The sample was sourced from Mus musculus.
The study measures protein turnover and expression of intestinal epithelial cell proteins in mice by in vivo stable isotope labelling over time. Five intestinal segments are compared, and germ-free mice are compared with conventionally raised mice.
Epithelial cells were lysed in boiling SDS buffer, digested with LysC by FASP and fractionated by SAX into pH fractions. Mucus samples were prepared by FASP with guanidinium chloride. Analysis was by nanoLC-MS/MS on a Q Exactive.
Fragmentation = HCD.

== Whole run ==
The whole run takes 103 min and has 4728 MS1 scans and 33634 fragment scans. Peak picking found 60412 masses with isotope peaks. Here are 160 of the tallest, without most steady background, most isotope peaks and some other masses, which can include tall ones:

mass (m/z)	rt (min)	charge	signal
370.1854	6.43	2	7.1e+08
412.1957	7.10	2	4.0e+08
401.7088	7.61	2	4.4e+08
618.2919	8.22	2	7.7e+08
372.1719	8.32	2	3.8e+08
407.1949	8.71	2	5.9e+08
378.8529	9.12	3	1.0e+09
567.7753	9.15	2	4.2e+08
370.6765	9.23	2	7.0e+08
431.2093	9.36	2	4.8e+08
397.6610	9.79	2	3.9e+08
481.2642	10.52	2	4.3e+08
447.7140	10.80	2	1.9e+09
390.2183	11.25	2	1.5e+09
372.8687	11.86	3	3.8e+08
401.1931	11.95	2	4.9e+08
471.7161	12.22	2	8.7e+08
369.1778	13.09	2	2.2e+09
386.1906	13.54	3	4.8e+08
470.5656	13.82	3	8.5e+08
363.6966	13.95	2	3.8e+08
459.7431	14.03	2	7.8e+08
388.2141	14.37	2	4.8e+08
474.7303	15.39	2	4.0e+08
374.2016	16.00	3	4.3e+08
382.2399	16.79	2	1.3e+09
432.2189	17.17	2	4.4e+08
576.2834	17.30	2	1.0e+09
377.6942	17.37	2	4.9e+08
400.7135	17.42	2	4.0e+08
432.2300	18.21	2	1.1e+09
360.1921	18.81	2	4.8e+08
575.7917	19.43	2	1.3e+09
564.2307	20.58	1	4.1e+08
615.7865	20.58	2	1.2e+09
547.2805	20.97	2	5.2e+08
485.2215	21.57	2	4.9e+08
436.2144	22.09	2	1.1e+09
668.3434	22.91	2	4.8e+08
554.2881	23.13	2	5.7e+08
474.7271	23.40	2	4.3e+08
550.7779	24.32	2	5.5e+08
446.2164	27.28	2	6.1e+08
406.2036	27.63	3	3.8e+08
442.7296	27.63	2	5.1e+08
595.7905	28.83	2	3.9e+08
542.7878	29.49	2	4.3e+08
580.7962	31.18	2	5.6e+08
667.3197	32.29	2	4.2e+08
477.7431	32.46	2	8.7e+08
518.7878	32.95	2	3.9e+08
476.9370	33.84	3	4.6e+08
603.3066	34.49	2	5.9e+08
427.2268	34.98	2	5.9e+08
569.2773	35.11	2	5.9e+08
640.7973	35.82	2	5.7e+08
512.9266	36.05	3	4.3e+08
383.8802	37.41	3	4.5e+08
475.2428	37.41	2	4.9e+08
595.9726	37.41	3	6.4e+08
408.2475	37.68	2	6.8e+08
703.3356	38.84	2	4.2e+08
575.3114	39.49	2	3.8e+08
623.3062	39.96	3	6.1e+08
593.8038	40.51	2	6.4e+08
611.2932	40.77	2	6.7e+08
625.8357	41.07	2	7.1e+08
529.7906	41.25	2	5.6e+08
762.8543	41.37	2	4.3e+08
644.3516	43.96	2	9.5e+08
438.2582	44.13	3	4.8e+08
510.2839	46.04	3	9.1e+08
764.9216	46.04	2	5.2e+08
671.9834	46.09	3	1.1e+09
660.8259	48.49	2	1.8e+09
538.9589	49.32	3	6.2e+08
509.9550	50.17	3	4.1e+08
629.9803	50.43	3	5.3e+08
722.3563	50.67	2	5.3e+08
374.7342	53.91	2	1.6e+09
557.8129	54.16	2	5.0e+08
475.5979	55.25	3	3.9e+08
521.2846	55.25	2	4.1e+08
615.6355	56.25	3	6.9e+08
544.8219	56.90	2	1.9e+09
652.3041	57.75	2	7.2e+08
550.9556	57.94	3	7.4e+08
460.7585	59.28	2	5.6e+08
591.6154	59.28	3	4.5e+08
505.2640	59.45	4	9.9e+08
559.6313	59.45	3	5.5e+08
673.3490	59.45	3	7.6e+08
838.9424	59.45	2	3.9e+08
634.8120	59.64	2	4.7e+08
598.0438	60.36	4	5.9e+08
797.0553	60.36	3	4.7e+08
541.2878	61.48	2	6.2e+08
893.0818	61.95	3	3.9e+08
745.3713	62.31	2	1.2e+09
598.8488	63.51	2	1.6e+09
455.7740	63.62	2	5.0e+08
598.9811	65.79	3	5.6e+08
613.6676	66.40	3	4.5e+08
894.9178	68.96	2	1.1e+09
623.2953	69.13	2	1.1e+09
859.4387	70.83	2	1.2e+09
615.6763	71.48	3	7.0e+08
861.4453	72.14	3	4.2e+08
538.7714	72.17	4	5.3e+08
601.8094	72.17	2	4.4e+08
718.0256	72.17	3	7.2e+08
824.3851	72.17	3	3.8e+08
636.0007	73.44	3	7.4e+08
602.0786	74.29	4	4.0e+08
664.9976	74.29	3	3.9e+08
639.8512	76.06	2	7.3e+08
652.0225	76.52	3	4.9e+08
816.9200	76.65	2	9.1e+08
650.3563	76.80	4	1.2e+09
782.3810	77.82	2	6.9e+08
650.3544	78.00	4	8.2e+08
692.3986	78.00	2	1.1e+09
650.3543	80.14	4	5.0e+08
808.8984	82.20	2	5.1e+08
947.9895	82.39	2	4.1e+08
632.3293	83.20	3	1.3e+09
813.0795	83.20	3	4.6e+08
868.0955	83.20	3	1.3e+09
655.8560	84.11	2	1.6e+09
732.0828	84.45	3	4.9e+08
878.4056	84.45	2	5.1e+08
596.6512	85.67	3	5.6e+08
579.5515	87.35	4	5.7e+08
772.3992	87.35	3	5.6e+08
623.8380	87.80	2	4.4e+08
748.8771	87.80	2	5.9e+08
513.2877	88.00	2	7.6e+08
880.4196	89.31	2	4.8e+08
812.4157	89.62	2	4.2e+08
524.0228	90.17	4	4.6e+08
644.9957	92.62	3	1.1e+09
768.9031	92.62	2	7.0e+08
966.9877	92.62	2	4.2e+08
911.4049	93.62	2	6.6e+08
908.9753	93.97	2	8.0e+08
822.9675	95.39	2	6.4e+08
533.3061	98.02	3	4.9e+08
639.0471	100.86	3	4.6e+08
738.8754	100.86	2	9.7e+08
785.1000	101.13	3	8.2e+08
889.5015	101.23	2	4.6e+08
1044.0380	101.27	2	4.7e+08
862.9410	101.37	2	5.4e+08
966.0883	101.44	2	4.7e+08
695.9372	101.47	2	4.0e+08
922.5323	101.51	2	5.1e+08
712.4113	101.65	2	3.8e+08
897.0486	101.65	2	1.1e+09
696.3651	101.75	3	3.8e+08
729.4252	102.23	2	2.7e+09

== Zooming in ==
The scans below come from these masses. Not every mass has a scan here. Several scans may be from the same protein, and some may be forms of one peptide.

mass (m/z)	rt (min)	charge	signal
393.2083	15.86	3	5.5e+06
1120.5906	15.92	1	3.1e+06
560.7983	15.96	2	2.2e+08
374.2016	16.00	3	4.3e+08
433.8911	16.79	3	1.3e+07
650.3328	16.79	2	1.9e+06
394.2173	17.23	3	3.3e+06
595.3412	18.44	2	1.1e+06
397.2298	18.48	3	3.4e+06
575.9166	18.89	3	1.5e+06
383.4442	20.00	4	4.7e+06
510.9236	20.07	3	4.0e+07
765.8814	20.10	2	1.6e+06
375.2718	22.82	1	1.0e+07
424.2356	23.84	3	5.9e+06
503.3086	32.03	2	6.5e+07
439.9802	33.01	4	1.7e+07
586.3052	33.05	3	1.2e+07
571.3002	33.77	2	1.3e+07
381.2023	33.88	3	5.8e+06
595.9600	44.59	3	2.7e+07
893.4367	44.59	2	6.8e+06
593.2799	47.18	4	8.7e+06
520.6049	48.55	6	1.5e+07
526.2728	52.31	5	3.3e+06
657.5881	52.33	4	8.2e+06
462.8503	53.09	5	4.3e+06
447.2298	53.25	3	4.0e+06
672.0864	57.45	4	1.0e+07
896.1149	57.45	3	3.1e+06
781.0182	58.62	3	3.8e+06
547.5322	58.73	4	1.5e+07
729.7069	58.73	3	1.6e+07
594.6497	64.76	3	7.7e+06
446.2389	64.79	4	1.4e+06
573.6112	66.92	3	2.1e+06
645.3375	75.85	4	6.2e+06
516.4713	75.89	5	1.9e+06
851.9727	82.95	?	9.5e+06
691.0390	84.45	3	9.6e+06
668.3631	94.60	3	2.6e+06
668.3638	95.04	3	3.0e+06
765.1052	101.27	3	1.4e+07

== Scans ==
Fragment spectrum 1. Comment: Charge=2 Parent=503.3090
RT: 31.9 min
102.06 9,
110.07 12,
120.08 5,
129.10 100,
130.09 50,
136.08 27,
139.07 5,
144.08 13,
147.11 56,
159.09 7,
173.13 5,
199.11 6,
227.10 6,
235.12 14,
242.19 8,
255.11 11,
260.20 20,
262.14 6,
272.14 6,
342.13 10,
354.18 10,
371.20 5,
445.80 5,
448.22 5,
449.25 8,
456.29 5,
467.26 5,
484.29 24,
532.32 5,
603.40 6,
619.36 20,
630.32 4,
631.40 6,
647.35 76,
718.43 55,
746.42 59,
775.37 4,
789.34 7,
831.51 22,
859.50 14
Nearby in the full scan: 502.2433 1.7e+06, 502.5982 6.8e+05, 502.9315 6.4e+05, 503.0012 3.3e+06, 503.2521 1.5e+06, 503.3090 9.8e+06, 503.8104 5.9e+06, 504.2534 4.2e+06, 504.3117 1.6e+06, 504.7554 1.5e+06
Best candidate: DRVLYVLK
Reliability: secure
What each peak is: 129.10 is y1-H2O, 647.35 is b5, 746.42 is b6, 147.11 is y1, 718.43 is a6, 130.09 is y1-NH3, 136.08 is Y immonium, 484.29 is b4, 831.51 is a7, 619.36 is a5, 260.20 is y2, 859.50 is b7, 255.11 is b2-NH3, 354.18 is b3-NH3, 242.19 is y2-H2O, 272.14 is b2, 445.80 is y7^2+, 467.26 is b4-NH3, 371.20 is b3, 456.29 is a4, 532.32 is int(RVLY), 630.32 is b5-NH3

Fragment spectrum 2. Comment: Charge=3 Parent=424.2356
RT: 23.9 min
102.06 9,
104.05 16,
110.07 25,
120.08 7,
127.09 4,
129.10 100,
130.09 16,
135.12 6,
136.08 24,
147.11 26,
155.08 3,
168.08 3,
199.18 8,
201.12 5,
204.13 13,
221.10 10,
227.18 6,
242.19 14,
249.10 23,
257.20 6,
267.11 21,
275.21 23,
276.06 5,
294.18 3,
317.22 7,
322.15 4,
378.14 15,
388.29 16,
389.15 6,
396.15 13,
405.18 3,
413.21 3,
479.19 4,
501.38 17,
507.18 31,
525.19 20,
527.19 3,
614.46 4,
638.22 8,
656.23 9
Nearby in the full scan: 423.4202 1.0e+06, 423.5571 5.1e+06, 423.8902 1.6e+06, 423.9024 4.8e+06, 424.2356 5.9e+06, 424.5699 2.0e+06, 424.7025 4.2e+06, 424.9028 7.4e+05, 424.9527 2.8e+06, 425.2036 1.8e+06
Best candidate: EHEEMLLLKK via the M+1 peak
Reliability: secure
What each peak is: 129.10 is y1-H2O, 507.18 is b4-H2O, 147.11 is y1, 110.07 is H immonium, 249.10 is b2-H2O, 275.21 is y2, 267.11 is b2, 525.19 is b4, 501.38 is y4, 388.29 is y3, 130.09 is y1-NH3, 104.05 is M immonium, 378.14 is b3-H2O, 242.19 is int(LK), 396.15 is b3, 656.23 is b5, 102.06 is a1, 199.18 is int(LL-CO), 638.22 is b5-H2O, 257.20 is y2-H2O, 227.18 is int(LL), 614.46 is y5, 527.19 is int(HEEM)

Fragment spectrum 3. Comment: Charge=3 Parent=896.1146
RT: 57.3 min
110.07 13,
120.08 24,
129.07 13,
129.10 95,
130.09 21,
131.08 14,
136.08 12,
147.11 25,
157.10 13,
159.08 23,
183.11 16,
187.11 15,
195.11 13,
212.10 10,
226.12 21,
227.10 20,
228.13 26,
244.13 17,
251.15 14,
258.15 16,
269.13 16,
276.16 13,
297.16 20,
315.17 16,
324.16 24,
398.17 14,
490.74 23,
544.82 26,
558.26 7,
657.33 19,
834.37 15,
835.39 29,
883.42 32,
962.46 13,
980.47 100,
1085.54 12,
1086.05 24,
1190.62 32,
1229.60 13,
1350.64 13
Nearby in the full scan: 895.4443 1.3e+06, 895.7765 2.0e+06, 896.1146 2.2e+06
Best candidate: AGVSAEPTTRTYDLNKPPEFSFEK via the M+2 peak
Reliability: probable
What each peak is: 980.47 is y8, 129.10 is y1-H2O, 883.42 is y7, 228.13 is b3, 147.11 is y1, 120.08 is F immonium, 324.16 is int(PPE), 1086.05 is y18^2+ iso1, 159.08 is int(SA), 490.74 is y8^2+, 130.09 is y1-NH3, 226.12 is int(GVS-H2O), 227.10 is int(EP), 297.16 is b4-H2O, 657.33 is y5, 244.13 is int(GVS), 315.17 is b4, 258.15 is y2-H2O, 187.11 is int(VS), 131.08 is int(SA-CO), 129.07 is b2, 195.11 is int(PP), 962.46 is y8-H2O, 276.16 is y2, 157.10 is int(GV), 1085.54 is y18^2+, 136.08 is Y immonium, 558.26 is int(PPEFS)

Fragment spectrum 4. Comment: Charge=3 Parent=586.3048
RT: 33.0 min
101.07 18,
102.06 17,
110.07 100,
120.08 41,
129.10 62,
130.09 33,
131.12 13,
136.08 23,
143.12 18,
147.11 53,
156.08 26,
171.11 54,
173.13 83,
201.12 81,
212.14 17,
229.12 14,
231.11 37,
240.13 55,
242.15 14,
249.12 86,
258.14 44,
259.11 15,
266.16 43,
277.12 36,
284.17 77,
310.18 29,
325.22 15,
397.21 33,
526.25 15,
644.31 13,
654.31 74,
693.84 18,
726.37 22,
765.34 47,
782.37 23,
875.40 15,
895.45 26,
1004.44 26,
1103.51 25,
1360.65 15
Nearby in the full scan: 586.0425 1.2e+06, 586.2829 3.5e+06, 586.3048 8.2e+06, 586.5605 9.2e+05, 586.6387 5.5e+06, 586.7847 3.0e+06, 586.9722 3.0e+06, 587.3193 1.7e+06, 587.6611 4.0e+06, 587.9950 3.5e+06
Best candidate: LGSLVENNERVFDHK
Reliability: probable
What each peak is: 110.07 is H immonium, 284.17 is y2, 129.10 is y1-H2O, 240.13 is b3-H2O, 171.11 is b2, 147.11 is y1, 258.14 is b3, 266.16 is y2-H2O, 120.08 is F immonium, 130.09 is y1-NH3, 143.12 is a2, 693.84 is y11^2+, 102.06 is E immonium, 644.31 is y10^2+

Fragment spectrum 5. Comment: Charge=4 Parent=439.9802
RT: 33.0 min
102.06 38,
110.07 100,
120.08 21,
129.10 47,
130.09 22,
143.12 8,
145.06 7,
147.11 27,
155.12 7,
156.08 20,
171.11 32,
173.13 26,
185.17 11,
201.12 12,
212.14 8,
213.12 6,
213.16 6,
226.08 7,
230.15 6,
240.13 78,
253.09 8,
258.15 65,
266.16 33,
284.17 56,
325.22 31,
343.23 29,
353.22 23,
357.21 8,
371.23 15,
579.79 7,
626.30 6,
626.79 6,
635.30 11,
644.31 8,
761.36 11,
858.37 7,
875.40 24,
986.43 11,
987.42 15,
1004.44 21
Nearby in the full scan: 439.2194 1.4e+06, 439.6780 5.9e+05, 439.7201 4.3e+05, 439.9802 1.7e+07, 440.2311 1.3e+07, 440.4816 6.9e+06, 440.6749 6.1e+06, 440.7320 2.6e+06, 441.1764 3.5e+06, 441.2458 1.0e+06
The same neutral mass as scan 4, at another charge and at about the same time. Recurring here: that scan's b2, b3, y1, y2 and y10^2+.
Best candidate: LGSLVENNERVFDHK
Reliability: secure
What each peak is: 110.07 is H immonium, 240.13 is b3-H2O, 258.15 is b3, 284.17 is y2, 129.10 is y1-H2O, 102.06 is E immonium, 266.16 is y2-H2O, 171.11 is b2, 343.23 is a4, 147.11 is y1, 173.13 is int(SL-CO), 353.22 is b4-H2O, 130.09 is y1-NH3, 120.08 is F immonium, 371.23 is b4, 201.12 is int(SL), 635.30 is y10-H2O^2+, 185.17 is int(LV-CO), 253.09 is int(DH), 644.31 is y10^2+, 357.21 is int(GSLV), 143.12 is a2, 579.79 is y9^2+, 145.06 is int(GS), 213.16 is int(LV), 230.15 is a3

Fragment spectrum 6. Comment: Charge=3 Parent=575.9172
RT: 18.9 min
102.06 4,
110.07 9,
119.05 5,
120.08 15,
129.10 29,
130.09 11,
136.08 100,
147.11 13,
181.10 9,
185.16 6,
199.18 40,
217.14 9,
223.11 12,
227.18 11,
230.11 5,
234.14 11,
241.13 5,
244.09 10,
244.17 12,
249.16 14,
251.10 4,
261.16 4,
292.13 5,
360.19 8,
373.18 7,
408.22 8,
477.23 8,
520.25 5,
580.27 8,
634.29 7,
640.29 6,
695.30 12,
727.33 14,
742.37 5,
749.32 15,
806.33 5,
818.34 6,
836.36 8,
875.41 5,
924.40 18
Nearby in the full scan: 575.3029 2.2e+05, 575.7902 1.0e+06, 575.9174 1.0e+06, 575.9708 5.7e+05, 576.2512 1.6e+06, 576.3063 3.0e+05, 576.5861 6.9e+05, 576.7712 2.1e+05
Best candidate: TRDFNDSYSYNESK
Reliability: secure
What each peak is: 136.08 is Y immonium, 129.10 is y1-H2O, 120.08 is F immonium, 749.32 is b6, 727.33 is y6, 147.11 is y1, 223.11 is int(SY-CO), 234.14 is y2, 130.09 is y1-NH3, 244.09 is int(NE), 477.23 is y4, 836.36 is b7, 373.18 is b3, 634.29 is b5, 818.34 is b7-H2O, 640.29 is y5, 241.13 is b2-NH3, 520.25 is b4, 230.11 is y4-H2O^2+, 102.06 is E immonium, 251.10 is int(SY)
Another precursor seems to contribute: IITQDGDNFK (2+, m/z 575.79): 227.18 is b2, 408.22 is y3, 580.27 is y5, 695.30 is y6, 924.40 is y8

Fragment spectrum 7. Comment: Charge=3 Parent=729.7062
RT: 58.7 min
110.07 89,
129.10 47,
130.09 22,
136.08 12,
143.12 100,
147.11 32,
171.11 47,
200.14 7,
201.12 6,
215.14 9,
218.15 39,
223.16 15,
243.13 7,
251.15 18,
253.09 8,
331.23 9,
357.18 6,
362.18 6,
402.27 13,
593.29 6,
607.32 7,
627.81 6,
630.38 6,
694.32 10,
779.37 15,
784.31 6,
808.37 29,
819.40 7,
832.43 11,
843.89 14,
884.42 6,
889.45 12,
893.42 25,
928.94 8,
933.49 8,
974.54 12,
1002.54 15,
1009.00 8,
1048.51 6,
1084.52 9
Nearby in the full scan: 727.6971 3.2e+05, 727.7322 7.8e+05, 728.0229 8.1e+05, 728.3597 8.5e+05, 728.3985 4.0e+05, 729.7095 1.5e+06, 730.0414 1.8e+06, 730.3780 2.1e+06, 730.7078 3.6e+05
Best candidate: AVADYVRNIHDTSDLDAIAK
Reliability: secure
What each peak is: 143.12 is a2, 110.07 is H immonium, 129.10 is y1-H2O, 171.11 is b2, 218.15 is y2, 147.11 is y1, 893.42 is b16^2+, 130.09 is y1-NH3, 251.15 is int(IH), 1002.54 is b9, 223.16 is int(IH-CO), 779.37 is b14^2+, 402.27 is y4, 974.54 is a9, 136.08 is Y immonium, 889.45 is b8, 832.43 is y8, 331.23 is y3, 928.94 is b17^2+, 253.09 is int(HD), 1009.00 is y18^2+, 933.49 is y9, 200.14 is y2-H2O, 1048.51 is y10, 627.81 is b11^2+, 884.42 is b16-H2O^2+, 593.29 is y11^2+, 357.18 is b4, 201.12 is y2-NH3, 630.38 is y6

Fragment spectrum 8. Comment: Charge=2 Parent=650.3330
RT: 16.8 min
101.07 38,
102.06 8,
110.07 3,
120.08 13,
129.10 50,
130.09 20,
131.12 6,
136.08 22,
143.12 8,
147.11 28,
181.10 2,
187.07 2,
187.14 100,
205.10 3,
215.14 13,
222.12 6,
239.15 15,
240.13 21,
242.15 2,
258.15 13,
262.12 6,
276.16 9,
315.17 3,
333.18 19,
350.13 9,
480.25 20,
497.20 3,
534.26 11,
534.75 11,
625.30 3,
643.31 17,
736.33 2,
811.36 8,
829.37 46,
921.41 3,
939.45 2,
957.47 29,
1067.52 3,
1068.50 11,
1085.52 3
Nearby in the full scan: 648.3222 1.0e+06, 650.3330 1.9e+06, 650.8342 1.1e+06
Best candidate: TLQKGEYFGEK
Reliability: secure
What each peak is: 187.14 is a2, 129.10 is y1-H2O, 829.37 is y7, 101.07 is Q immonium, 957.47 is y8, 147.11 is y1, 136.08 is Y immonium, 480.25 is y4, 130.09 is y1-NH3, 333.18 is y3, 643.31 is y5, 215.14 is b2, 120.08 is F immonium, 258.15 is y2-H2O, 534.75 is y9-NH3^2+, 1068.50 is y9-NH3, 534.26 is y9-H2O^2+, 350.13 is int(GEY), 276.16 is y2, 102.06 is E immonium, 811.36 is y7-H2O, 625.30 is y5-H2O, 1085.52 is y9, 315.17 is y3-H2O, 205.10 is int(FG), 497.20 is int(GEYF), 1067.52 is y9-H2O, 242.15 is int(LQ), 939.45 is y8-H2O, 187.07 is int(GE)

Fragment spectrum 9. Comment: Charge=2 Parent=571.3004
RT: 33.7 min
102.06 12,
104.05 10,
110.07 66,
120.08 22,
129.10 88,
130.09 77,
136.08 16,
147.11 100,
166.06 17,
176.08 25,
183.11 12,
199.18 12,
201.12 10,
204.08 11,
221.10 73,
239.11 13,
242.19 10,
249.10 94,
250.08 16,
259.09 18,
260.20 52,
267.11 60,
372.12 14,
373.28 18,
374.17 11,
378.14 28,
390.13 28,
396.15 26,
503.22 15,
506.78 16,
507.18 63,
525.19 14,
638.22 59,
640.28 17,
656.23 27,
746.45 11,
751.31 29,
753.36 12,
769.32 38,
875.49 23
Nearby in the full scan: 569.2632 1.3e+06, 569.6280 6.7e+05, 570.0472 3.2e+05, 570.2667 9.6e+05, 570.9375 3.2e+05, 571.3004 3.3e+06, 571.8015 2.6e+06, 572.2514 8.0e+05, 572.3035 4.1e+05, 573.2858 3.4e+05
Best candidate: EHEEMLLLK
Reliability: secure
What each peak is: 147.11 is y1, 249.10 is b2-H2O, 129.10 is y1-H2O, 130.09 is y1-NH3, 110.07 is H immonium, 507.18 is b4-H2O, 267.11 is b2, 638.22 is b5-H2O, 260.20 is y2, 769.32 is b6, 751.31 is b6-H2O, 378.14 is b3-H2O, 390.13 is int(EEM), 656.23 is b5, 396.15 is b3, 875.49 is y7, 373.28 is y3, 259.09 is int(EE), 506.78 is y8^2+, 503.22 is int(EEML), 372.12 is int(EEM-H2O), 525.19 is b4, 239.11 is a2, 102.06 is a1, 374.17 is int(EML), 746.45 is y6, 242.19 is y2-H2O, 104.05 is M immonium

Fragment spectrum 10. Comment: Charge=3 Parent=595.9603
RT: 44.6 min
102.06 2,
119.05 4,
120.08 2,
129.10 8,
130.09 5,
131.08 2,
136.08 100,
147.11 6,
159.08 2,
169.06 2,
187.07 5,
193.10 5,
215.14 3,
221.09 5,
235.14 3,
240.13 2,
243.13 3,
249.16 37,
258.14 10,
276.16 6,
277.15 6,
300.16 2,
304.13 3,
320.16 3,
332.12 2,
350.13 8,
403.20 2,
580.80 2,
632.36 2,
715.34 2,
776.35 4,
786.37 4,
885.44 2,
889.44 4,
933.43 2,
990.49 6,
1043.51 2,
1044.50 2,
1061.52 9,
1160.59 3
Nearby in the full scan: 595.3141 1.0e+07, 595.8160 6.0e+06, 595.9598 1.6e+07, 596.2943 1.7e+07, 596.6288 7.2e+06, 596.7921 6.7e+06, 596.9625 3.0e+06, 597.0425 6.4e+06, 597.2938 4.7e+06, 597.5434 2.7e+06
Best candidate: YLEGYVATLNRDDEK
Reliability: secure
What each peak is: 136.08 is Y immonium, 249.16 is a2, 258.14 is y2-H2O, 1061.52 is y9, 129.10 is y1-H2O, 350.13 is int(EGY), 990.49 is y8, 147.11 is y1, 277.15 is b2, 276.16 is y2, 130.09 is y1-NH3, 187.07 is int(EG), 221.09 is int(GY), 193.10 is int(GY-CO), 776.35 is y6, 889.44 is y7, 215.14 is int(TL), 243.13 is int(LE), 320.16 is int(GYV), 1160.59 is y10, 332.12 is int(EGY-H2O), 300.16 is int(LEG), 159.08 is int(EG-CO), 1044.50 is y9-NH3, 1043.51 is y9-H2O, 580.80 is y10^2+, 169.06 is int(EG-H2O), 102.06 is E immonium

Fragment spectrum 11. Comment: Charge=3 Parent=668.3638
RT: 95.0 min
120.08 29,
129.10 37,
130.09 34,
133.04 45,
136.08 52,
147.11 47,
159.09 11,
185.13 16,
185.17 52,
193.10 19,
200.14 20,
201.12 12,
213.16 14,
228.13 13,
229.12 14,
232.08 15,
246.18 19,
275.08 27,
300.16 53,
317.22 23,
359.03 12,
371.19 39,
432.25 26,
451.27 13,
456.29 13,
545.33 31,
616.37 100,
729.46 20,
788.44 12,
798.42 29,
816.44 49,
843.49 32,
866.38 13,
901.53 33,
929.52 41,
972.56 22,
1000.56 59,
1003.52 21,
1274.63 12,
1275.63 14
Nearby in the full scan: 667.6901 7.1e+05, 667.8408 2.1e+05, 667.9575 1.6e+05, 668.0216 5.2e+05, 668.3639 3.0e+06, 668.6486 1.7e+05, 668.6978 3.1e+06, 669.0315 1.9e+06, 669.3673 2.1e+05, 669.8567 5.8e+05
Best candidate: VISRWSSLAC[Carbamidomethyl]NIALDAVK
Reliability: secure
What each peak is: 616.37 is y6, 1000.56 is b9, 300.16 is int(ALD), 185.17 is a2, 816.44 is b7, 147.11 is y1, 133.04 is C(cam) immonium, 929.52 is b8, 371.19 is int(ALDA), 129.10 is y1-H2O, 130.09 is y1-NH3, 901.53 is a8, 843.49 is y8, 545.33 is y5, 798.42 is b7-H2O, 275.08 is int(C[Carbamidomethyl]N), 432.25 is y4, 317.22 is y3, 972.56 is a9, 1003.52 is y9, 200.14 is int(NI-CO), 729.46 is y7, 246.18 is y2, 185.13 is int(LA), 232.08 is int(AC[Carbamidomethyl]), 1275.63 is b11 iso1, 213.16 is b2, 229.12 is int(LD), 456.29 is b4, 228.13 is int(NI), 788.44 is a7, 1274.63 is b11, 201.12 is int(IS), 159.09 is W immonium

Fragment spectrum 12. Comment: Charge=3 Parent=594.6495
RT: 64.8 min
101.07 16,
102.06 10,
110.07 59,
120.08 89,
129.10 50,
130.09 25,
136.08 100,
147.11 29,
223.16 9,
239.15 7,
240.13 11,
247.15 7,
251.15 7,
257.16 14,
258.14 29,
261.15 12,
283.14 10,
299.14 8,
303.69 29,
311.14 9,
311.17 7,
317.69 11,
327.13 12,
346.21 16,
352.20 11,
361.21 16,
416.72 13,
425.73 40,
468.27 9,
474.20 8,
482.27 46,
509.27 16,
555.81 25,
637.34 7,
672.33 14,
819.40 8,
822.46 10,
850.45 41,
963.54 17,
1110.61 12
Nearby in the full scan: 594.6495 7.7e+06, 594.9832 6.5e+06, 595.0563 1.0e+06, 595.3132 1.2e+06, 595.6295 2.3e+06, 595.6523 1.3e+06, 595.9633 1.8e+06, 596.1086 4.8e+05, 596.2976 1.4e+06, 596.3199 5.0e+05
Best candidate: HLRNISELFYYAQK
Reliability: secure
What each peak is: 136.08 is Y immonium, 120.08 is F immonium, 110.07 is H immonium, 129.10 is y1-H2O, 482.27 is b8^2+, 850.45 is b7, 425.73 is b7^2+, 147.11 is y1, 258.14 is y2-NH3, 130.09 is y1-NH3, 555.81 is b9^2+, 963.54 is b8, 361.21 is b6^2+, 346.21 is y3, 101.07 is Q immonium, 509.27 is y4, 672.33 is y5, 257.16 is y2-H2O, 416.72 is b7-H2O^2+, 1110.61 is b9, 261.15 is b4^2+, 327.13 is int(YY), 352.20 is b6-H2O^2+, 317.69 is b5^2+, 283.14 is int(FY-CO), 102.06 is E immonium, 822.46 is a7, 311.14 is int(FY), 223.16 is a2, 474.20 is int(FYY), 819.40 is y6, 299.14 is int(YY-CO), 251.15 is b2, 637.34 is b10^2+

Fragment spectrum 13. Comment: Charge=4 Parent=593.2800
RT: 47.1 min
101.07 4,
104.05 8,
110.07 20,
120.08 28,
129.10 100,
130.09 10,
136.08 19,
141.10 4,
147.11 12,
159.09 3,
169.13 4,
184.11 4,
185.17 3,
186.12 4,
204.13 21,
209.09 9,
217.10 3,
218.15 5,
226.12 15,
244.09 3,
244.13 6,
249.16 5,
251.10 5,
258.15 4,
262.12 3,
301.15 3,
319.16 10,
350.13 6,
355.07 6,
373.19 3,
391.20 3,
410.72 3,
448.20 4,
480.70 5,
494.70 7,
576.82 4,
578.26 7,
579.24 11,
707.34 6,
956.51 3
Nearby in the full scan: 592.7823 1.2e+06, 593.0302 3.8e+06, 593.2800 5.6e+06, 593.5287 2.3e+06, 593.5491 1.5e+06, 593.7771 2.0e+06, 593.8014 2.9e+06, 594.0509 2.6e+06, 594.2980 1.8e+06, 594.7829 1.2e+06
Best candidate: EKFSQC[Carbamidomethyl]GHVMFAEIKMENGK
Reliability: uncertain
What each peak is: 129.10 is y1-H2O, 120.08 is F immonium, 204.13 is y2, 110.07 is H immonium, 147.11 is y1, 130.09 is y1-NH3, 104.05 is M immonium, 578.26 is y5, 186.12 is y2-H2O, 258.15 is b2, 101.07 is Q immonium, 301.15 is y3-NH3

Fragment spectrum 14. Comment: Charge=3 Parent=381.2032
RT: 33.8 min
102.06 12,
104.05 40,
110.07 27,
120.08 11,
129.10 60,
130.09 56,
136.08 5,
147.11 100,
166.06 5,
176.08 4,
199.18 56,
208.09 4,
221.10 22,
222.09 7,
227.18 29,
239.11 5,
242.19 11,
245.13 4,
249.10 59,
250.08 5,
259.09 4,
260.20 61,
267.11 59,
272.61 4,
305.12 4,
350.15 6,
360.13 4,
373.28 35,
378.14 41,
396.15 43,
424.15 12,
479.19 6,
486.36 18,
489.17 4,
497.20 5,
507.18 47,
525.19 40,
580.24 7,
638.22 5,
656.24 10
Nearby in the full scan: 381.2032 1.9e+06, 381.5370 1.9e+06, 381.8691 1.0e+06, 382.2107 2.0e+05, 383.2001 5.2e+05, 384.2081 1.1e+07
Same neutral mass as scan 9, in a different charge state and at about the same time. Shared peaks include that scan's b2, b3, b4, b5, y1, y2 and y3.
Best candidate: EHEEMLLLK
Reliability: secure
What each peak is: 147.11 is y1, 260.20 is y2, 129.10 is y1-H2O, 249.10 is b2-H2O, 267.11 is b2, 199.18 is int(LL-CO), 130.09 is y1-NH3, 507.18 is b4-H2O, 396.15 is b3, 378.14 is b3-H2O, 525.19 is b4, 104.05 is M immonium, 373.28 is y3, 227.18 is int(LL), 110.07 is H immonium, 486.36 is y4, 102.06 is a1, 242.19 is y2-H2O, 656.24 is b5, 239.11 is a2, 638.22 is b5-H2O, 497.20 is a4, 259.09 is int(EE), 245.13 is int(ML)

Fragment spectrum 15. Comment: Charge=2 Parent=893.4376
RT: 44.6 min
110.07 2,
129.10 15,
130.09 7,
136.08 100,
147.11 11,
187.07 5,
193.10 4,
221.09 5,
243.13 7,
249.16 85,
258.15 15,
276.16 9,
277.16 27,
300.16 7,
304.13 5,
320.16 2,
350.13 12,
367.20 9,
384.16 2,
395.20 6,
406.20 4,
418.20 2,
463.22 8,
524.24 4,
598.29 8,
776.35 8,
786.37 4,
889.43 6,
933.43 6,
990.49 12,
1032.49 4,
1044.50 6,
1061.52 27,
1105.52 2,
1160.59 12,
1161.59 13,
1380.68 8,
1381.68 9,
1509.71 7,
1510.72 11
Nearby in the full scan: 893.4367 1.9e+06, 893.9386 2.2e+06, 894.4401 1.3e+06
The same neutral mass as scan 10, in a different charge state and at about the same time. The peaks in common include scan 10's b2, y1, y2, y6, y7, y8, y9 and y10.
Best candidate: YLEGYVATLNRDDEK
Reliability: secure
What each peak is: 136.08 is Y immonium, 249.16 is a2, 277.16 is b2, 1061.52 is y9, 129.10 is y1-H2O, 258.15 is y2-H2O, 1161.59 is y10 iso1, 1160.59 is y10, 350.13 is int(EGY), 990.49 is y8, 1510.72 is b13, 147.11 is y1, 276.16 is y2, 1381.68 is y12 iso1, 463.22 is b4, 1380.68 is y12, 776.35 is y6, 300.16 is int(LEG), 130.09 is y1-NH3, 1509.71 is y13, 243.13 is int(LE), 889.43 is y7, 1044.50 is y9-NH3, 187.07 is int(EG), 221.09 is int(GY), 406.20 is b3, 193.10 is int(GY-CO), 320.16 is int(GYV)

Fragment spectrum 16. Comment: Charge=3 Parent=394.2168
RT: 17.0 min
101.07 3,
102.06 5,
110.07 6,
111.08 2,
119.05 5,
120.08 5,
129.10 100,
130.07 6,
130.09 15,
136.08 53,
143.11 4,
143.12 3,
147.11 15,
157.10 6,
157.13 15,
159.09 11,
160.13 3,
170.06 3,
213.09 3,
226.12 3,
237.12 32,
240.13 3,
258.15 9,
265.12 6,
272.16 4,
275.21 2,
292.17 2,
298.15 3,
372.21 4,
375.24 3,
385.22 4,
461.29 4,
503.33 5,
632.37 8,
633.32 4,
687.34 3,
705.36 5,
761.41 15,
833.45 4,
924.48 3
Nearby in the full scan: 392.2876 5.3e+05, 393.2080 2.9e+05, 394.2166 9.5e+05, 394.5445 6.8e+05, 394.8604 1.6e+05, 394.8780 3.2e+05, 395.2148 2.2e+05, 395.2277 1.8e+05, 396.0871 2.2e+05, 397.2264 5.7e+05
Best candidate: ALYKEDWKK
Reliability: secure
What each peak is: 129.10 is y1-H2O, 136.08 is Y immonium, 157.13 is a2, 147.11 is y1, 130.09 is y1-NH3, 159.09 is W immonium, 102.06 is E immonium, 705.36 is y5, 833.45 is y6, 461.29 is y3, 687.34 is y5-H2O, 275.21 is y2

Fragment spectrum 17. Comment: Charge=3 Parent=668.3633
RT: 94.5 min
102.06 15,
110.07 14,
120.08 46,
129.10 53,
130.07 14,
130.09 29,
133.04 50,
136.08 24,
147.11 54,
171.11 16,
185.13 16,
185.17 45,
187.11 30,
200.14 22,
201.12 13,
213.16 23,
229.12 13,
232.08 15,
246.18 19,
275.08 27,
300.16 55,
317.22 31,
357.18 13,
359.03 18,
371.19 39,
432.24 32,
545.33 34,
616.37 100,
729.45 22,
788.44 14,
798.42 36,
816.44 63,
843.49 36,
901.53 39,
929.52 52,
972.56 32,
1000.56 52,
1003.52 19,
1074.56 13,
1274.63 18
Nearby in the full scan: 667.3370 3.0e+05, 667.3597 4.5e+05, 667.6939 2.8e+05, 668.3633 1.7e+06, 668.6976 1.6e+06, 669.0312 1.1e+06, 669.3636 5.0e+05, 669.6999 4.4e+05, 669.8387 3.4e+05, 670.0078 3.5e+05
The same precursor as scan 11. Shared peaks include scan 11's y2, y3, y4, y5, y6, y7, y8 and y9.
Best candidate: VISRWSSLAC[Carbamidomethyl]NIALDAVK
Reliability: secure
What each peak is: 616.37 is y6, 816.44 is b7, 300.16 is int(ALD), 147.11 is y1, 129.10 is y1-H2O, 1000.56 is b9, 929.52 is b8, 133.04 is C(cam) immonium, 185.17 is a2, 901.53 is a8, 371.19 is int(ALDA), 798.42 is b7-H2O, 843.49 is y8, 545.33 is y5, 432.24 is y4, 972.56 is a9, 317.22 is y3, 130.09 is y1-NH3, 275.08 is int(C[Carbamidomethyl]N), 213.16 is b2, 729.45 is y7, 1003.52 is y9, 246.18 is y2, 1274.63 is b11, 185.13 is int(LA), 171.11 is int(AV), 232.08 is int(AC[Carbamidomethyl]), 788.44 is a7, 229.12 is int(LD), 201.12 is int(IS), 1074.56 is y10

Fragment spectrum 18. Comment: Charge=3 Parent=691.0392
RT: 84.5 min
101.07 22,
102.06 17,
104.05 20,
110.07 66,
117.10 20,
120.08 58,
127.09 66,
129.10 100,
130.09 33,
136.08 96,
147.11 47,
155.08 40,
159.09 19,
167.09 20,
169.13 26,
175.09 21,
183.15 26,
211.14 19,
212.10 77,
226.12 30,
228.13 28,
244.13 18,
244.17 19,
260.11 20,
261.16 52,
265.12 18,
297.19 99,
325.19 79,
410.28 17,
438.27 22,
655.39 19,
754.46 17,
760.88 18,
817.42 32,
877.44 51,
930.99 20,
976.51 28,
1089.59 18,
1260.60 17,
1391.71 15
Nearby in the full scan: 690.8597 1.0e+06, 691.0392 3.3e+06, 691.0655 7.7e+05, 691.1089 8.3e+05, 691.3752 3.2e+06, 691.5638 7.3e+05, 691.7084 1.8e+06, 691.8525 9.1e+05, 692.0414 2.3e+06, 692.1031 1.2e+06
Best candidate: IPGGIIEDSC[Carbamidomethyl]VLRGVMINK
Reliability: probable
What each peak is: 129.10 is y1-H2O, 297.19 is a4, 325.19 is b4, 212.10 is int(PGG), 261.16 is y2, 147.11 is y1, 130.09 is y1-NH3, 817.42 is y14^2+, 228.13 is int(GGI), 183.15 is a2, 438.27 is b5, 104.05 is M immonium, 930.99 is y17^2+, 211.14 is b2, 244.13 is y2-NH3, 760.88 is y13^2+, 102.06 is E immonium, 410.28 is a5, 1391.71 is y12

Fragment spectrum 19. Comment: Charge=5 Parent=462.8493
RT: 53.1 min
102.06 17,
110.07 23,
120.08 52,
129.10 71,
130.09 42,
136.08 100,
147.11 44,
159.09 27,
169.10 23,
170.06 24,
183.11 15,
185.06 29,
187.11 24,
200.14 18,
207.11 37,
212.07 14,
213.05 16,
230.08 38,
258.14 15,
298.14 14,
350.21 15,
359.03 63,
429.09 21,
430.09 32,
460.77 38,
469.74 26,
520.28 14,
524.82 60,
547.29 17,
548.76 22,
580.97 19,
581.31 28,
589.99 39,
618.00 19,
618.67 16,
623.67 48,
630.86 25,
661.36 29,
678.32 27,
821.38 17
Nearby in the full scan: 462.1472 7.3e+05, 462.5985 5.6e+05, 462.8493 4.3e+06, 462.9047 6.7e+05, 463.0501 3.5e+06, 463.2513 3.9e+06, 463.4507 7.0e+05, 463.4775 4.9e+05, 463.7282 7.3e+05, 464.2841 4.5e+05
Best candidate: no peptide assigned

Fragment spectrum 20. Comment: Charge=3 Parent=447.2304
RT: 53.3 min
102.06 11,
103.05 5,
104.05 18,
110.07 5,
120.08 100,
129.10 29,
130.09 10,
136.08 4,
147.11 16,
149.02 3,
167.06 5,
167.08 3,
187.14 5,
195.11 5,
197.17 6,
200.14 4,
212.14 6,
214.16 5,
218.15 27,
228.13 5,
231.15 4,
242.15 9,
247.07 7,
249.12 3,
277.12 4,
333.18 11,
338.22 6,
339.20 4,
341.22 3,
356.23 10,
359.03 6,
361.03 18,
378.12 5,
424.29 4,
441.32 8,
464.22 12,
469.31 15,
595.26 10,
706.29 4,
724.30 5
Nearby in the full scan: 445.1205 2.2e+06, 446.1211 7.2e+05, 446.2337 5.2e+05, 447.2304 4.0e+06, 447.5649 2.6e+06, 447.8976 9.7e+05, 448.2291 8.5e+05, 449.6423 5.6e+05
Best candidate: KVQIFEMMDAK
Reliability: secure
What each peak is: 120.08 is F immonium, 129.10 is y1-H2O, 218.15 is y2, 104.05 is M immonium, 147.11 is y1, 469.31 is b4, 464.22 is y4, 333.18 is y3, 102.06 is E immonium, 356.23 is b3, 595.26 is y5, 130.09 is y1-NH3, 242.15 is int(QI), 441.32 is a4, 247.07 is int(MD), 338.22 is b3-H2O, 378.12 is int(MMD), 228.13 is int(VQ), 724.30 is y6, 214.16 is int(QI-CO), 339.20 is b3-NH3, 200.14 is y2-H2O, 277.12 is int(FE), 706.29 is y6-H2O, 249.12 is int(FE-CO), 341.22 is int(VQI)

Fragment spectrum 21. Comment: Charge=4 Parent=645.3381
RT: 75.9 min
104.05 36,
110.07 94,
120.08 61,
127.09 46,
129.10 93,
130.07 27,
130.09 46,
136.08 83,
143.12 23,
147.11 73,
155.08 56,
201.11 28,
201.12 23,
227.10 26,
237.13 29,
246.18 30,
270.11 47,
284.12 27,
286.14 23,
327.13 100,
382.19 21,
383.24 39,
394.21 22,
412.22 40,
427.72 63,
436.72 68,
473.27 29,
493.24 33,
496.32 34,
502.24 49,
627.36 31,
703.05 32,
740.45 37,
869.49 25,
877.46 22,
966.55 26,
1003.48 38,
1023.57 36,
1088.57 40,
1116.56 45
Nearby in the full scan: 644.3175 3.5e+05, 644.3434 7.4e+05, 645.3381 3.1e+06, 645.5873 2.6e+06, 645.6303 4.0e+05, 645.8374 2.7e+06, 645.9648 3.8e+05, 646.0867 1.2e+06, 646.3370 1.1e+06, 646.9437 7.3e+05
Best candidate: YGGRHTVTMIPGDGIGPELMLHVK
Reliability: secure
What each peak is: 327.13 is int(PGDG), 110.07 is H immonium, 129.10 is y1-H2O, 136.08 is Y immonium, 147.11 is y1, 436.72 is b8^2+, 427.72 is b8-H2O^2+, 155.08 is int(PG), 502.24 is b9^2+, 270.11 is int(PGD), 127.09 is int(PG-CO), 130.09 is y1-NH3, 1116.56 is b10, 1088.57 is a10, 383.24 is y3, 1003.48 is b9, 740.45 is y6, 104.05 is M immonium, 1023.57 is y9, 496.32 is y4, 493.24 is b9-H2O^2+, 627.36 is y5, 246.18 is y2, 237.13 is int(HV), 284.12 is int(GPE), 227.10 is int(PE), 966.55 is y8, 869.49 is y7, 286.14 is b5^2+, 201.12 is int(TV), 382.19 is int(MLH)

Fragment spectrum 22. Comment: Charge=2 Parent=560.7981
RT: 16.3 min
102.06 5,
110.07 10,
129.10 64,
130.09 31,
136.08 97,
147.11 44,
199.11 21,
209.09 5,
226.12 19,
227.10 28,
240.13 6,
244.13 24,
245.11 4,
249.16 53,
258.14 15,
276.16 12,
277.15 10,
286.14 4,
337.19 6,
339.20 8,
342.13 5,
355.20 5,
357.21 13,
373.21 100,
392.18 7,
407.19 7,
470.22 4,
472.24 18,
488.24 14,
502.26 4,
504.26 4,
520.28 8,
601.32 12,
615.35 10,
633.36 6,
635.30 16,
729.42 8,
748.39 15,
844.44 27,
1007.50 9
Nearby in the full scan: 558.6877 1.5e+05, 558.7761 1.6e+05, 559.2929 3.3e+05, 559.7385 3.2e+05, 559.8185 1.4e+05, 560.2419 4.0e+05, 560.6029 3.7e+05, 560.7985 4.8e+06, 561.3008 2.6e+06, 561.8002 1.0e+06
Best candidate: LYDKIDPEK
Reliability: secure
What each peak is: 373.21 is y3, 136.08 is Y immonium, 129.10 is y1-H2O, 249.16 is a2, 147.11 is y1, 130.09 is y1-NH3, 227.10 is int(PE), 844.44 is y7, 244.13 is int(DK), 199.11 is int(PE-CO), 472.24 is int(DKID), 748.39 is b6, 258.14 is y2-H2O, 488.24 is y4, 357.21 is int(DKI), 601.32 is y5, 276.16 is y2, 277.15 is b2, 615.35 is b5-H2O, 1007.50 is y8, 729.42 is y6, 520.28 is b4, 407.19 is int(YDK), 392.18 is b3, 633.36 is b5, 355.20 is y3-H2O, 102.06 is E immonium, 209.09 is int(PE-H2O), 342.13 is int(DPE), 502.26 is b4-H2O, 504.26 is y8^2+, 470.22 is y4-H2O

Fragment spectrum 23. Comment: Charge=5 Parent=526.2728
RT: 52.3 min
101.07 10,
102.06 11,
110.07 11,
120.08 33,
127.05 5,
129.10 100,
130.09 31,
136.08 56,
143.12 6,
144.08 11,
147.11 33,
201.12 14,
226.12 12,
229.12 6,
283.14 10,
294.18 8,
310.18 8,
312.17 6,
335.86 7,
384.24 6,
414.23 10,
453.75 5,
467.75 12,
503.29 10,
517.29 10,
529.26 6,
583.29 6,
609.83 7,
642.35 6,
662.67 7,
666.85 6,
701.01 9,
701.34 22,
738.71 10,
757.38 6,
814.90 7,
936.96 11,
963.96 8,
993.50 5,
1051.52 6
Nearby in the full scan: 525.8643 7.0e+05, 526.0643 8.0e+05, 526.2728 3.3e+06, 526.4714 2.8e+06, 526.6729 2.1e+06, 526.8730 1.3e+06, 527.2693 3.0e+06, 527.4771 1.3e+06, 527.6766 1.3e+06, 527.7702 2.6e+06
Best candidate: IGDKLDIIC[Carbamidomethyl]PRAEAGRPYEYYK
Reliability: probable
What each peak is: 129.10 is y1-H2O, 136.08 is Y immonium, 147.11 is y1, 130.09 is y1-NH3, 102.06 is E immonium, 936.96 is y15^2+, 414.23 is b4, 738.71 is y18^3+, 701.01 is y17^3+, 310.18 is y2, 662.67 is y16^3+, 143.12 is a2, 529.26 is y8-H2O^2+, 642.35 is b6, 993.50 is y16^2+

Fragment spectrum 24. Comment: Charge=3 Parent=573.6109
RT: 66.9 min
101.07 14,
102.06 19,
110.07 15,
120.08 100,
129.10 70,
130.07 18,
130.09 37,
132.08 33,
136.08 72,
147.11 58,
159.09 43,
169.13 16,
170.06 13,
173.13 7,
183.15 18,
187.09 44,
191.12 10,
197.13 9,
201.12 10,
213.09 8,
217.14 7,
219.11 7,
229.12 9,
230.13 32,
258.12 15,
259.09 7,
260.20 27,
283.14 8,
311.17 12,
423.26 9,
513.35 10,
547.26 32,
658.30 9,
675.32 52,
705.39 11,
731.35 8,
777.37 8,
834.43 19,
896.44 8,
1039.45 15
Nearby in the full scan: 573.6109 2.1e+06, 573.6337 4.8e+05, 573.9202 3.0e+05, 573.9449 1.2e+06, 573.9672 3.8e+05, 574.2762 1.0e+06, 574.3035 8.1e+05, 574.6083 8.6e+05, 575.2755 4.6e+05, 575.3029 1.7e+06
Best candidate: AWFRESFNEEYLK
Reliability: probable
What each peak is: 120.08 is F immonium, 136.08 is Y immonium, 129.10 is y1-H2O, 147.11 is y1, 159.09 is W immonium, 130.09 is y1-NH3, 230.13 is a2, 260.20 is y2, 102.06 is E immonium, 258.12 is b2, 423.26 is y3, 777.37 is b6, 731.35 is y11^2+, 259.09 is int(EE)
Another precursor seems to contribute: QRFDQPLEASTWLK (3+, m/z 573.63): 547.26 is b4, 675.32 is b5, 705.39 is y6, 834.43 is y7

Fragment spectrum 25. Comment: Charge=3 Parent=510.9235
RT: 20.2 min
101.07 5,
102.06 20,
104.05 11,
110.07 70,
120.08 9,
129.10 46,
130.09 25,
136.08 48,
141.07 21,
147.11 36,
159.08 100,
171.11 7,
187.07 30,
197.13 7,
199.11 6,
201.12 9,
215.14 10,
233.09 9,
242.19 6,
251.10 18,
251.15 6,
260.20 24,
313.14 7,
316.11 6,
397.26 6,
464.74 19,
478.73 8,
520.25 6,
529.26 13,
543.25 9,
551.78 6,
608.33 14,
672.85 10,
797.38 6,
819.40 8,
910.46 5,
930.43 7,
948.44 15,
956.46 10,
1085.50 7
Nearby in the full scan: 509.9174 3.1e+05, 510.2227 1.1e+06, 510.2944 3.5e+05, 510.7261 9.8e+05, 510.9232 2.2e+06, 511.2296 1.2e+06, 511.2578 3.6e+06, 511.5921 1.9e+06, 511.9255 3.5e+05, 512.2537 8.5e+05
Best candidate: DAELQEREYHLK
Reliability: secure
What each peak is: 159.08 is a2, 110.07 is H immonium, 136.08 is Y immonium, 129.10 is y1-H2O, 147.11 is y1, 187.07 is b2, 130.09 is y1-NH3, 260.20 is y2, 102.06 is E immonium, 608.33 is y9^2+, 672.85 is y10^2+, 543.25 is int(QERE), 251.15 is int(HL), 242.19 is y2-H2O, 316.11 is b3, 551.78 is y8^2+, 397.26 is y3, 101.07 is Q immonium

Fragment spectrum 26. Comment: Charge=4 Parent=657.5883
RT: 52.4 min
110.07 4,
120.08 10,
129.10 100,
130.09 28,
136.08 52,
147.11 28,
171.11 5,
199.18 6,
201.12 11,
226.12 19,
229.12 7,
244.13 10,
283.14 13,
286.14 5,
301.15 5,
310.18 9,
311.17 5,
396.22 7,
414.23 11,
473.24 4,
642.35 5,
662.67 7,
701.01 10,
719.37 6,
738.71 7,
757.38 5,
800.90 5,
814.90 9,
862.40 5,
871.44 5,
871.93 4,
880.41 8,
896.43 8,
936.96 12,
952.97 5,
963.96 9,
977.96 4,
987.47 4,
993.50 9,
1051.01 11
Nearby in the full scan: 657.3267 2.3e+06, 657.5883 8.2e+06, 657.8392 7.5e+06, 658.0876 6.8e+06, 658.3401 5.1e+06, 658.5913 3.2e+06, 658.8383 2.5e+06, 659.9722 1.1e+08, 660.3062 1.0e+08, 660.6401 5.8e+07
The same neutral mass as scan 23, in a different charge state and at about the same time. The peaks in common include scan 23's b6, y1, y2, y15^2+, y16^2+, y16^3+, y17^3+ and y18^3+.
Best candidate: IGDKLDIIC[Carbamidomethyl]PRAEAGRPYEYYK
Reliability: secure
What each peak is: 129.10 is y1-H2O, 136.08 is Y immonium, 130.09 is y1-NH3, 147.11 is y1, 936.96 is y15^2+, 414.23 is b4, 201.12 is int(LD-CO), 1051.01 is y17^2+, 701.01 is y17^3+, 244.13 is int(DK), 310.18 is y2, 993.50 is y16^2+, 880.41 is y14^2+, 396.22 is b4-H2O, 738.71 is y18^3+, 662.67 is y16^3+, 229.12 is int(LD), 286.14 is b3, 301.15 is int(GDK), 862.40 is y6, 642.35 is b6, 171.11 is b2, 473.24 is y3

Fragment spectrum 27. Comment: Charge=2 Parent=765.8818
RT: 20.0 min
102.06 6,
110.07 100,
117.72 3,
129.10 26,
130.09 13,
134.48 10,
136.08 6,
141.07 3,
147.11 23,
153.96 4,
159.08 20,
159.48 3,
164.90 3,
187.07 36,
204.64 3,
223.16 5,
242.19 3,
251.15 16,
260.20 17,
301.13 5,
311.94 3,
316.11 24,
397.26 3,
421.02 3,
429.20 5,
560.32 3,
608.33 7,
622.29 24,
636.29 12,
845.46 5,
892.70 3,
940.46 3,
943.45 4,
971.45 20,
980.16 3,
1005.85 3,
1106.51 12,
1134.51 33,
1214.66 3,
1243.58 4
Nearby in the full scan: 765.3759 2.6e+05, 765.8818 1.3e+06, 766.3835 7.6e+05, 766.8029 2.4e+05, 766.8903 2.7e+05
The same neutral mass as scan 25, at another charge and at about the same time. Recurring here: that scan's b2, b3, y1, y2, y3 and y9^2+.
Best candidate: DAELQEREYHLK
Reliability: secure
What each peak is: 110.07 is H immonium, 187.07 is b2, 1134.51 is b9, 129.10 is y1-H2O, 316.11 is b3, 147.11 is y1, 159.08 is a2, 971.45 is b8, 260.20 is y2, 251.15 is int(HL), 130.09 is y1-NH3, 636.29 is b10^2+, 1106.51 is a9, 608.33 is y9^2+, 102.06 is E immonium, 136.08 is Y immonium, 301.13 is int(YH), 429.20 is b4, 223.16 is int(HL-CO), 845.46 is y6, 943.45 is a8, 560.32 is y4, 397.26 is y3, 242.19 is y2-H2O

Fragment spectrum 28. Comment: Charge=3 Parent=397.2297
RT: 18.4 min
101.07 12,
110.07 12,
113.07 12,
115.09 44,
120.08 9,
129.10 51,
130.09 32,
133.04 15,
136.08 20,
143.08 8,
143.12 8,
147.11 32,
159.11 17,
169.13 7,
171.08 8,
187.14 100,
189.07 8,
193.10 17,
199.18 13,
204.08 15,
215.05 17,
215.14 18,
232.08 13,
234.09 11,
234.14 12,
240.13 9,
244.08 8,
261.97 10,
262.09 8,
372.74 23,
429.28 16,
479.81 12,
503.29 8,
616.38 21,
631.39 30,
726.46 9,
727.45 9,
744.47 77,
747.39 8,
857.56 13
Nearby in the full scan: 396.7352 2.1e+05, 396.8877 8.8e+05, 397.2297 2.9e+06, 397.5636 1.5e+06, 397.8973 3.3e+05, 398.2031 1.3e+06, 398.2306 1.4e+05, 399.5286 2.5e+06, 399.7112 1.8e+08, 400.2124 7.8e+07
Best candidate: AC[Carbamidomethyl]TILLRGASK
Reliability: secure
What each peak is: 744.47 is y7, 129.10 is y1-H2O, 130.09 is y1-NH3, 147.11 is y1, 631.39 is y6, 372.74 is y7^2+, 429.28 is y8^2+, 133.04 is C(cam) immonium, 204.08 is a2, 857.56 is y8, 232.08 is b2, 479.81 is y9^2+, 234.14 is y2, 726.46 is y7-H2O, 727.45 is y7-NH3

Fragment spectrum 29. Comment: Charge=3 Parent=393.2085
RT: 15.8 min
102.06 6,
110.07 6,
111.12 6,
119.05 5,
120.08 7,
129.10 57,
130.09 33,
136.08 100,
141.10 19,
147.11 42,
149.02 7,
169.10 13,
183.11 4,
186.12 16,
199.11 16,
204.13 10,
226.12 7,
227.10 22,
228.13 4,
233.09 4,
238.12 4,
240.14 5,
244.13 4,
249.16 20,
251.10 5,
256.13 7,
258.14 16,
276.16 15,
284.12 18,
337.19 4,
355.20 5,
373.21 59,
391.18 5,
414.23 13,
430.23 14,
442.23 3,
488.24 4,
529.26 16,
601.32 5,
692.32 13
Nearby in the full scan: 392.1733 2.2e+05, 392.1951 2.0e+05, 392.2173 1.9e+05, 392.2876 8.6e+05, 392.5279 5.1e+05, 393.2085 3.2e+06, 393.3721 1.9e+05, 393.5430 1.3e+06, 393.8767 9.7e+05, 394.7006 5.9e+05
Relative to scan 22, this peptide measures about 57.02 Da heavier. Shared peaks include scan 22's y1, y2, y3, y4 and y5.
Best candidate: [Carbamidomethyl]-LYDKIDPEK
Reliability: favoured
What each peak is: 136.08 is Y immonium, 373.21 is y3, 129.10 is y1-H2O, 147.11 is y1, 130.09 is y1-NH3, 227.10 is int(PE), 199.11 is int(PE-CO), 258.14 is y2-H2O, 276.16 is y2, 102.06 is E immonium, 355.20 is y3-H2O, 601.32 is y5, 244.13 is int(DK), 488.24 is y4

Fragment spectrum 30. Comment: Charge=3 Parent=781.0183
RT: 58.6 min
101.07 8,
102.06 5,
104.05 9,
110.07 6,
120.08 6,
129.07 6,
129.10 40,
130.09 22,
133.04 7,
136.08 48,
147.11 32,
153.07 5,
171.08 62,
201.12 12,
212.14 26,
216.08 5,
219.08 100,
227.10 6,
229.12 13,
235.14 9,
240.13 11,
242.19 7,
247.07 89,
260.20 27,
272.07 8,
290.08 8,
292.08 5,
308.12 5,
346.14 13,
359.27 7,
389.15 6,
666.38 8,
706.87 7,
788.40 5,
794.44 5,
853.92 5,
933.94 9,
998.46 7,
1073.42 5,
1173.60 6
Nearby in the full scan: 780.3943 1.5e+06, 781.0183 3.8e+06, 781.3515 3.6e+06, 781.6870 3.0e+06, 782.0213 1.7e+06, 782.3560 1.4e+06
Best candidate: DMVEC[Carbamidomethyl]MYGRNYQQGSYVIK
Reliability: secure
What each peak is: 219.08 is a2, 247.07 is b2, 136.08 is Y immonium, 129.10 is y1-H2O, 147.11 is y1, 260.20 is y2, 130.09 is y1-NH3, 346.14 is b3, 229.12 is int(VE), 201.12 is int(VE-CO), 933.94 is y15^2+, 104.05 is M immonium, 666.38 is y6, 101.07 is Q immonium, 290.08 is int(EC[Carbamidomethyl]), 272.07 is int(EC[Carbamidomethyl]-H2O), 133.04 is C(cam) immonium, 359.27 is y3, 242.19 is y2-H2O, 706.87 is y12^2+, 998.46 is y16^2+, 389.15 is int(VEC[Carbamidomethyl]), 853.92 is y14^2+, 788.40 is y13^2+, 102.06 is E immonium, 292.08 is int(C[Carbamidomethyl]M), 308.12 is int(GSY), 794.44 is y7

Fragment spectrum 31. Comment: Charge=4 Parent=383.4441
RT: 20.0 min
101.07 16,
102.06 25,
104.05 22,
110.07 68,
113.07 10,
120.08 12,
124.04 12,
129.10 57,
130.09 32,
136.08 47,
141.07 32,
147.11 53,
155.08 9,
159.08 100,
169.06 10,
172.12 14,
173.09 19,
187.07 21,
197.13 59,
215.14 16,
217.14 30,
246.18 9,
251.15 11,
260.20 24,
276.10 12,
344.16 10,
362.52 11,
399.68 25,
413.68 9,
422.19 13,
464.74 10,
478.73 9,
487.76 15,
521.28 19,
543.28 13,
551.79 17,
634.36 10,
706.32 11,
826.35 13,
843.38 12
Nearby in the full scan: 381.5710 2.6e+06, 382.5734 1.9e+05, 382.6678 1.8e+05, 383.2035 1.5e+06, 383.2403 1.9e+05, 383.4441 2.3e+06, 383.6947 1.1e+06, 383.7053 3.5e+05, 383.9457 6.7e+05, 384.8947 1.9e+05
Same neutral mass as scan 25, at another charge and at about the same time. The peaks in common include scan 25's b2, y1, y2 and y8^2+.
Best candidate: DAELQEREYHLK
Reliability: probable
What each peak is: 159.08 is a2, 110.07 is H immonium, 129.10 is y1-H2O, 147.11 is y1, 136.08 is Y immonium, 130.09 is y1-NH3, 102.06 is E immonium, 260.20 is y2, 187.07 is b2, 551.79 is y8^2+, 101.07 is Q immonium, 487.76 is y7^2+, 543.28 is y8-NH3^2+, 251.15 is int(HL), 169.06 is b2-H2O

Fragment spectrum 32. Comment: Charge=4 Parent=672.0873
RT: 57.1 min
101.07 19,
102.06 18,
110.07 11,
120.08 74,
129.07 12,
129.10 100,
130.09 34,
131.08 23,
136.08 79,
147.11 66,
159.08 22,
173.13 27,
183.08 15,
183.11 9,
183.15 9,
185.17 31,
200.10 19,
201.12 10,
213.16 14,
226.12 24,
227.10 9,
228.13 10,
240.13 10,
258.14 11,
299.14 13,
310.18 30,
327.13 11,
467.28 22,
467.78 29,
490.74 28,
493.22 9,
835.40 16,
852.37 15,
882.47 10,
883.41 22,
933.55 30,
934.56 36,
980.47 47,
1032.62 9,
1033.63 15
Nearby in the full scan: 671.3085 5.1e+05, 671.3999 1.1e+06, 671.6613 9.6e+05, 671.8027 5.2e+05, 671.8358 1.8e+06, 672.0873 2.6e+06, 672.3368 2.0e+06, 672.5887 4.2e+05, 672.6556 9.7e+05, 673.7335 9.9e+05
Best candidate: AGVSAEPTTRTYDLNKPPEFSFEK via the M+1 peak
Reliability: uncertain
What each peak is: 129.10 is y1-H2O, 136.08 is Y immonium, 120.08 is F immonium, 147.11 is y1, 980.47 is y8, 130.09 is y1-NH3, 490.74 is y8^2+, 131.08 is int(SA-CO), 159.08 is int(SA), 883.41 is y7, 101.07 is a2, 102.06 is E immonium, 129.07 is b2, 258.14 is y2-H2O, 228.13 is b3, 227.10 is int(EP)

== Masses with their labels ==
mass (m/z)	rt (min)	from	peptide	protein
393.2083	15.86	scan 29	[Carbamidomethyl]-LYDKIDPEK (uncertain)	Ndufab1, if the peptide is right
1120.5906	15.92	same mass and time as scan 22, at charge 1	LYDKIDPEK	Ndufab1
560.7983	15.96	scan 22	LYDKIDPEK	Ndufab1
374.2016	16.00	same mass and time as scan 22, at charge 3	LYDKIDPEK	Ndufab1
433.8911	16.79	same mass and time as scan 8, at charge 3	TLQKGEYFGEK	Prkg2
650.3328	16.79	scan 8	TLQKGEYFGEK	Prkg2
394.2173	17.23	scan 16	ALYKEDWKK	Btnl1
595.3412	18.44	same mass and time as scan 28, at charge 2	AC[Carbamidomethyl]TILLRGASK	Cct3
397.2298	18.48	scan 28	AC[Carbamidomethyl]TILLRGASK	Cct3
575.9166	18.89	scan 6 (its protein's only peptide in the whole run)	TRDFNDSYSYNESK	Lcorl (rests on one peptide)
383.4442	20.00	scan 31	DAELQEREYHLK	Prkg2
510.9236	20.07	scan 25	DAELQEREYHLK	Prkg2
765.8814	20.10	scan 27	DAELQEREYHLK	Prkg2
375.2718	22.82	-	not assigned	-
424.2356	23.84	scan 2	EHEEMLLLKK via the M+1 peak	Btnl1
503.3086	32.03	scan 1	DRVLYVLK	Ndufab1
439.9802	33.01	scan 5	LGSLVENNERVFDHK	Eif3c
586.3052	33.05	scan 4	LGSLVENNERVFDHK	Eif3c
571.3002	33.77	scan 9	EHEEMLLLK	Btnl1
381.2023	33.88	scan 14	EHEEMLLLK	Btnl1
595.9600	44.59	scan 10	YLEGYVATLNRDDEK	Prkg2
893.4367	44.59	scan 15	YLEGYVATLNRDDEK	Prkg2
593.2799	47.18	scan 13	EKFSQC[Carbamidomethyl]GHVMFAEIKMENGK (uncertain)	Myef2, if the peptide is right
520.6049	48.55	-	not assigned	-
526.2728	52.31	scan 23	IGDKLDIIC[Carbamidomethyl]PRAEAGRPYEYYK	Efnb1
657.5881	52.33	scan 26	IGDKLDIIC[Carbamidomethyl]PRAEAGRPYEYYK	Efnb1
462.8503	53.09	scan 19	not assigned	-
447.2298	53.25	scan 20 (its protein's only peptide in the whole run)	KVQIFEMMDAK	Nek6 (rests on one peptide)
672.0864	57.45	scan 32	AGVSAEPTTRTYDLNKPPEFSFEK via the M+1 peak (uncertain)	Prkg2, if the peptide is right
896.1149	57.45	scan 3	AGVSAEPTTRTYDLNKPPEFSFEK via the M+2 peak	Prkg2
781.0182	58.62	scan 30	DMVEC[Carbamidomethyl]MYGRNYQQGSYVIK	a variant or close relative of Prkg2
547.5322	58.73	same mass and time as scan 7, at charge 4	AVADYVRNIHDTSDLDAIAK	FAM120A
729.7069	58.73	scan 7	AVADYVRNIHDTSDLDAIAK	FAM120A
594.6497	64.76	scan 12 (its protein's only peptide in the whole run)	HLRNISELFYYAQK	Rhot2 (rests on one peptide)
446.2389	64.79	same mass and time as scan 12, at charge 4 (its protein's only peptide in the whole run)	HLRNISELFYYAQK	Rhot2 (rests on one peptide)
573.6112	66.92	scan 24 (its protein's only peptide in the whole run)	AWFRESFNEEYLK	Smpdl3b (rests on one peptide)
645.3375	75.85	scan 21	YGGRHTVTMIPGDGIGPELMLHVK	Idh3g
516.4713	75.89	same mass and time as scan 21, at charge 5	YGGRHTVTMIPGDGIGPELMLHVK	Idh3g
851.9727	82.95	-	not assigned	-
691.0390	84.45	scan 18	IPGGIIEDSC[Carbamidomethyl]VLRGVMINK	Cct3
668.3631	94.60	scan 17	VISRWSSLAC[Carbamidomethyl]NIALDAVK	Cct3
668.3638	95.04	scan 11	VISRWSSLAC[Carbamidomethyl]NIALDAVK	Cct3
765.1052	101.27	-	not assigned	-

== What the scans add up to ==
- Scans 1 and 22: 2 peptides of Acyl carrier protein, mitochondrial (Ndufab1, Q9CR21). These scans cover residues 81-97 of its 156 residues. Scan 29 may belong here too.
- Scans 2, 9, 14 and 16: 3 peptides of Butyrophilin-like protein 1 (Btnl1, Q7TST0). These scans cover residues 288-297 and 318-326 of its 509 residues.
- Scans 3, 8, 10, 15, 25, 27, 30 and 31: 5 peptides of cGMP-dependent protein kinase 2 (Prkg2, Q61410) or of its close relatives. Scan 32 may belong here too.
- Scans 11, 17, 18 and 28: 3 peptides of T-complex protein 1 subunit gamma (Cct3, P80318). These scans cover residues 164-181, 204-222 and 371-381 of its 545 residues.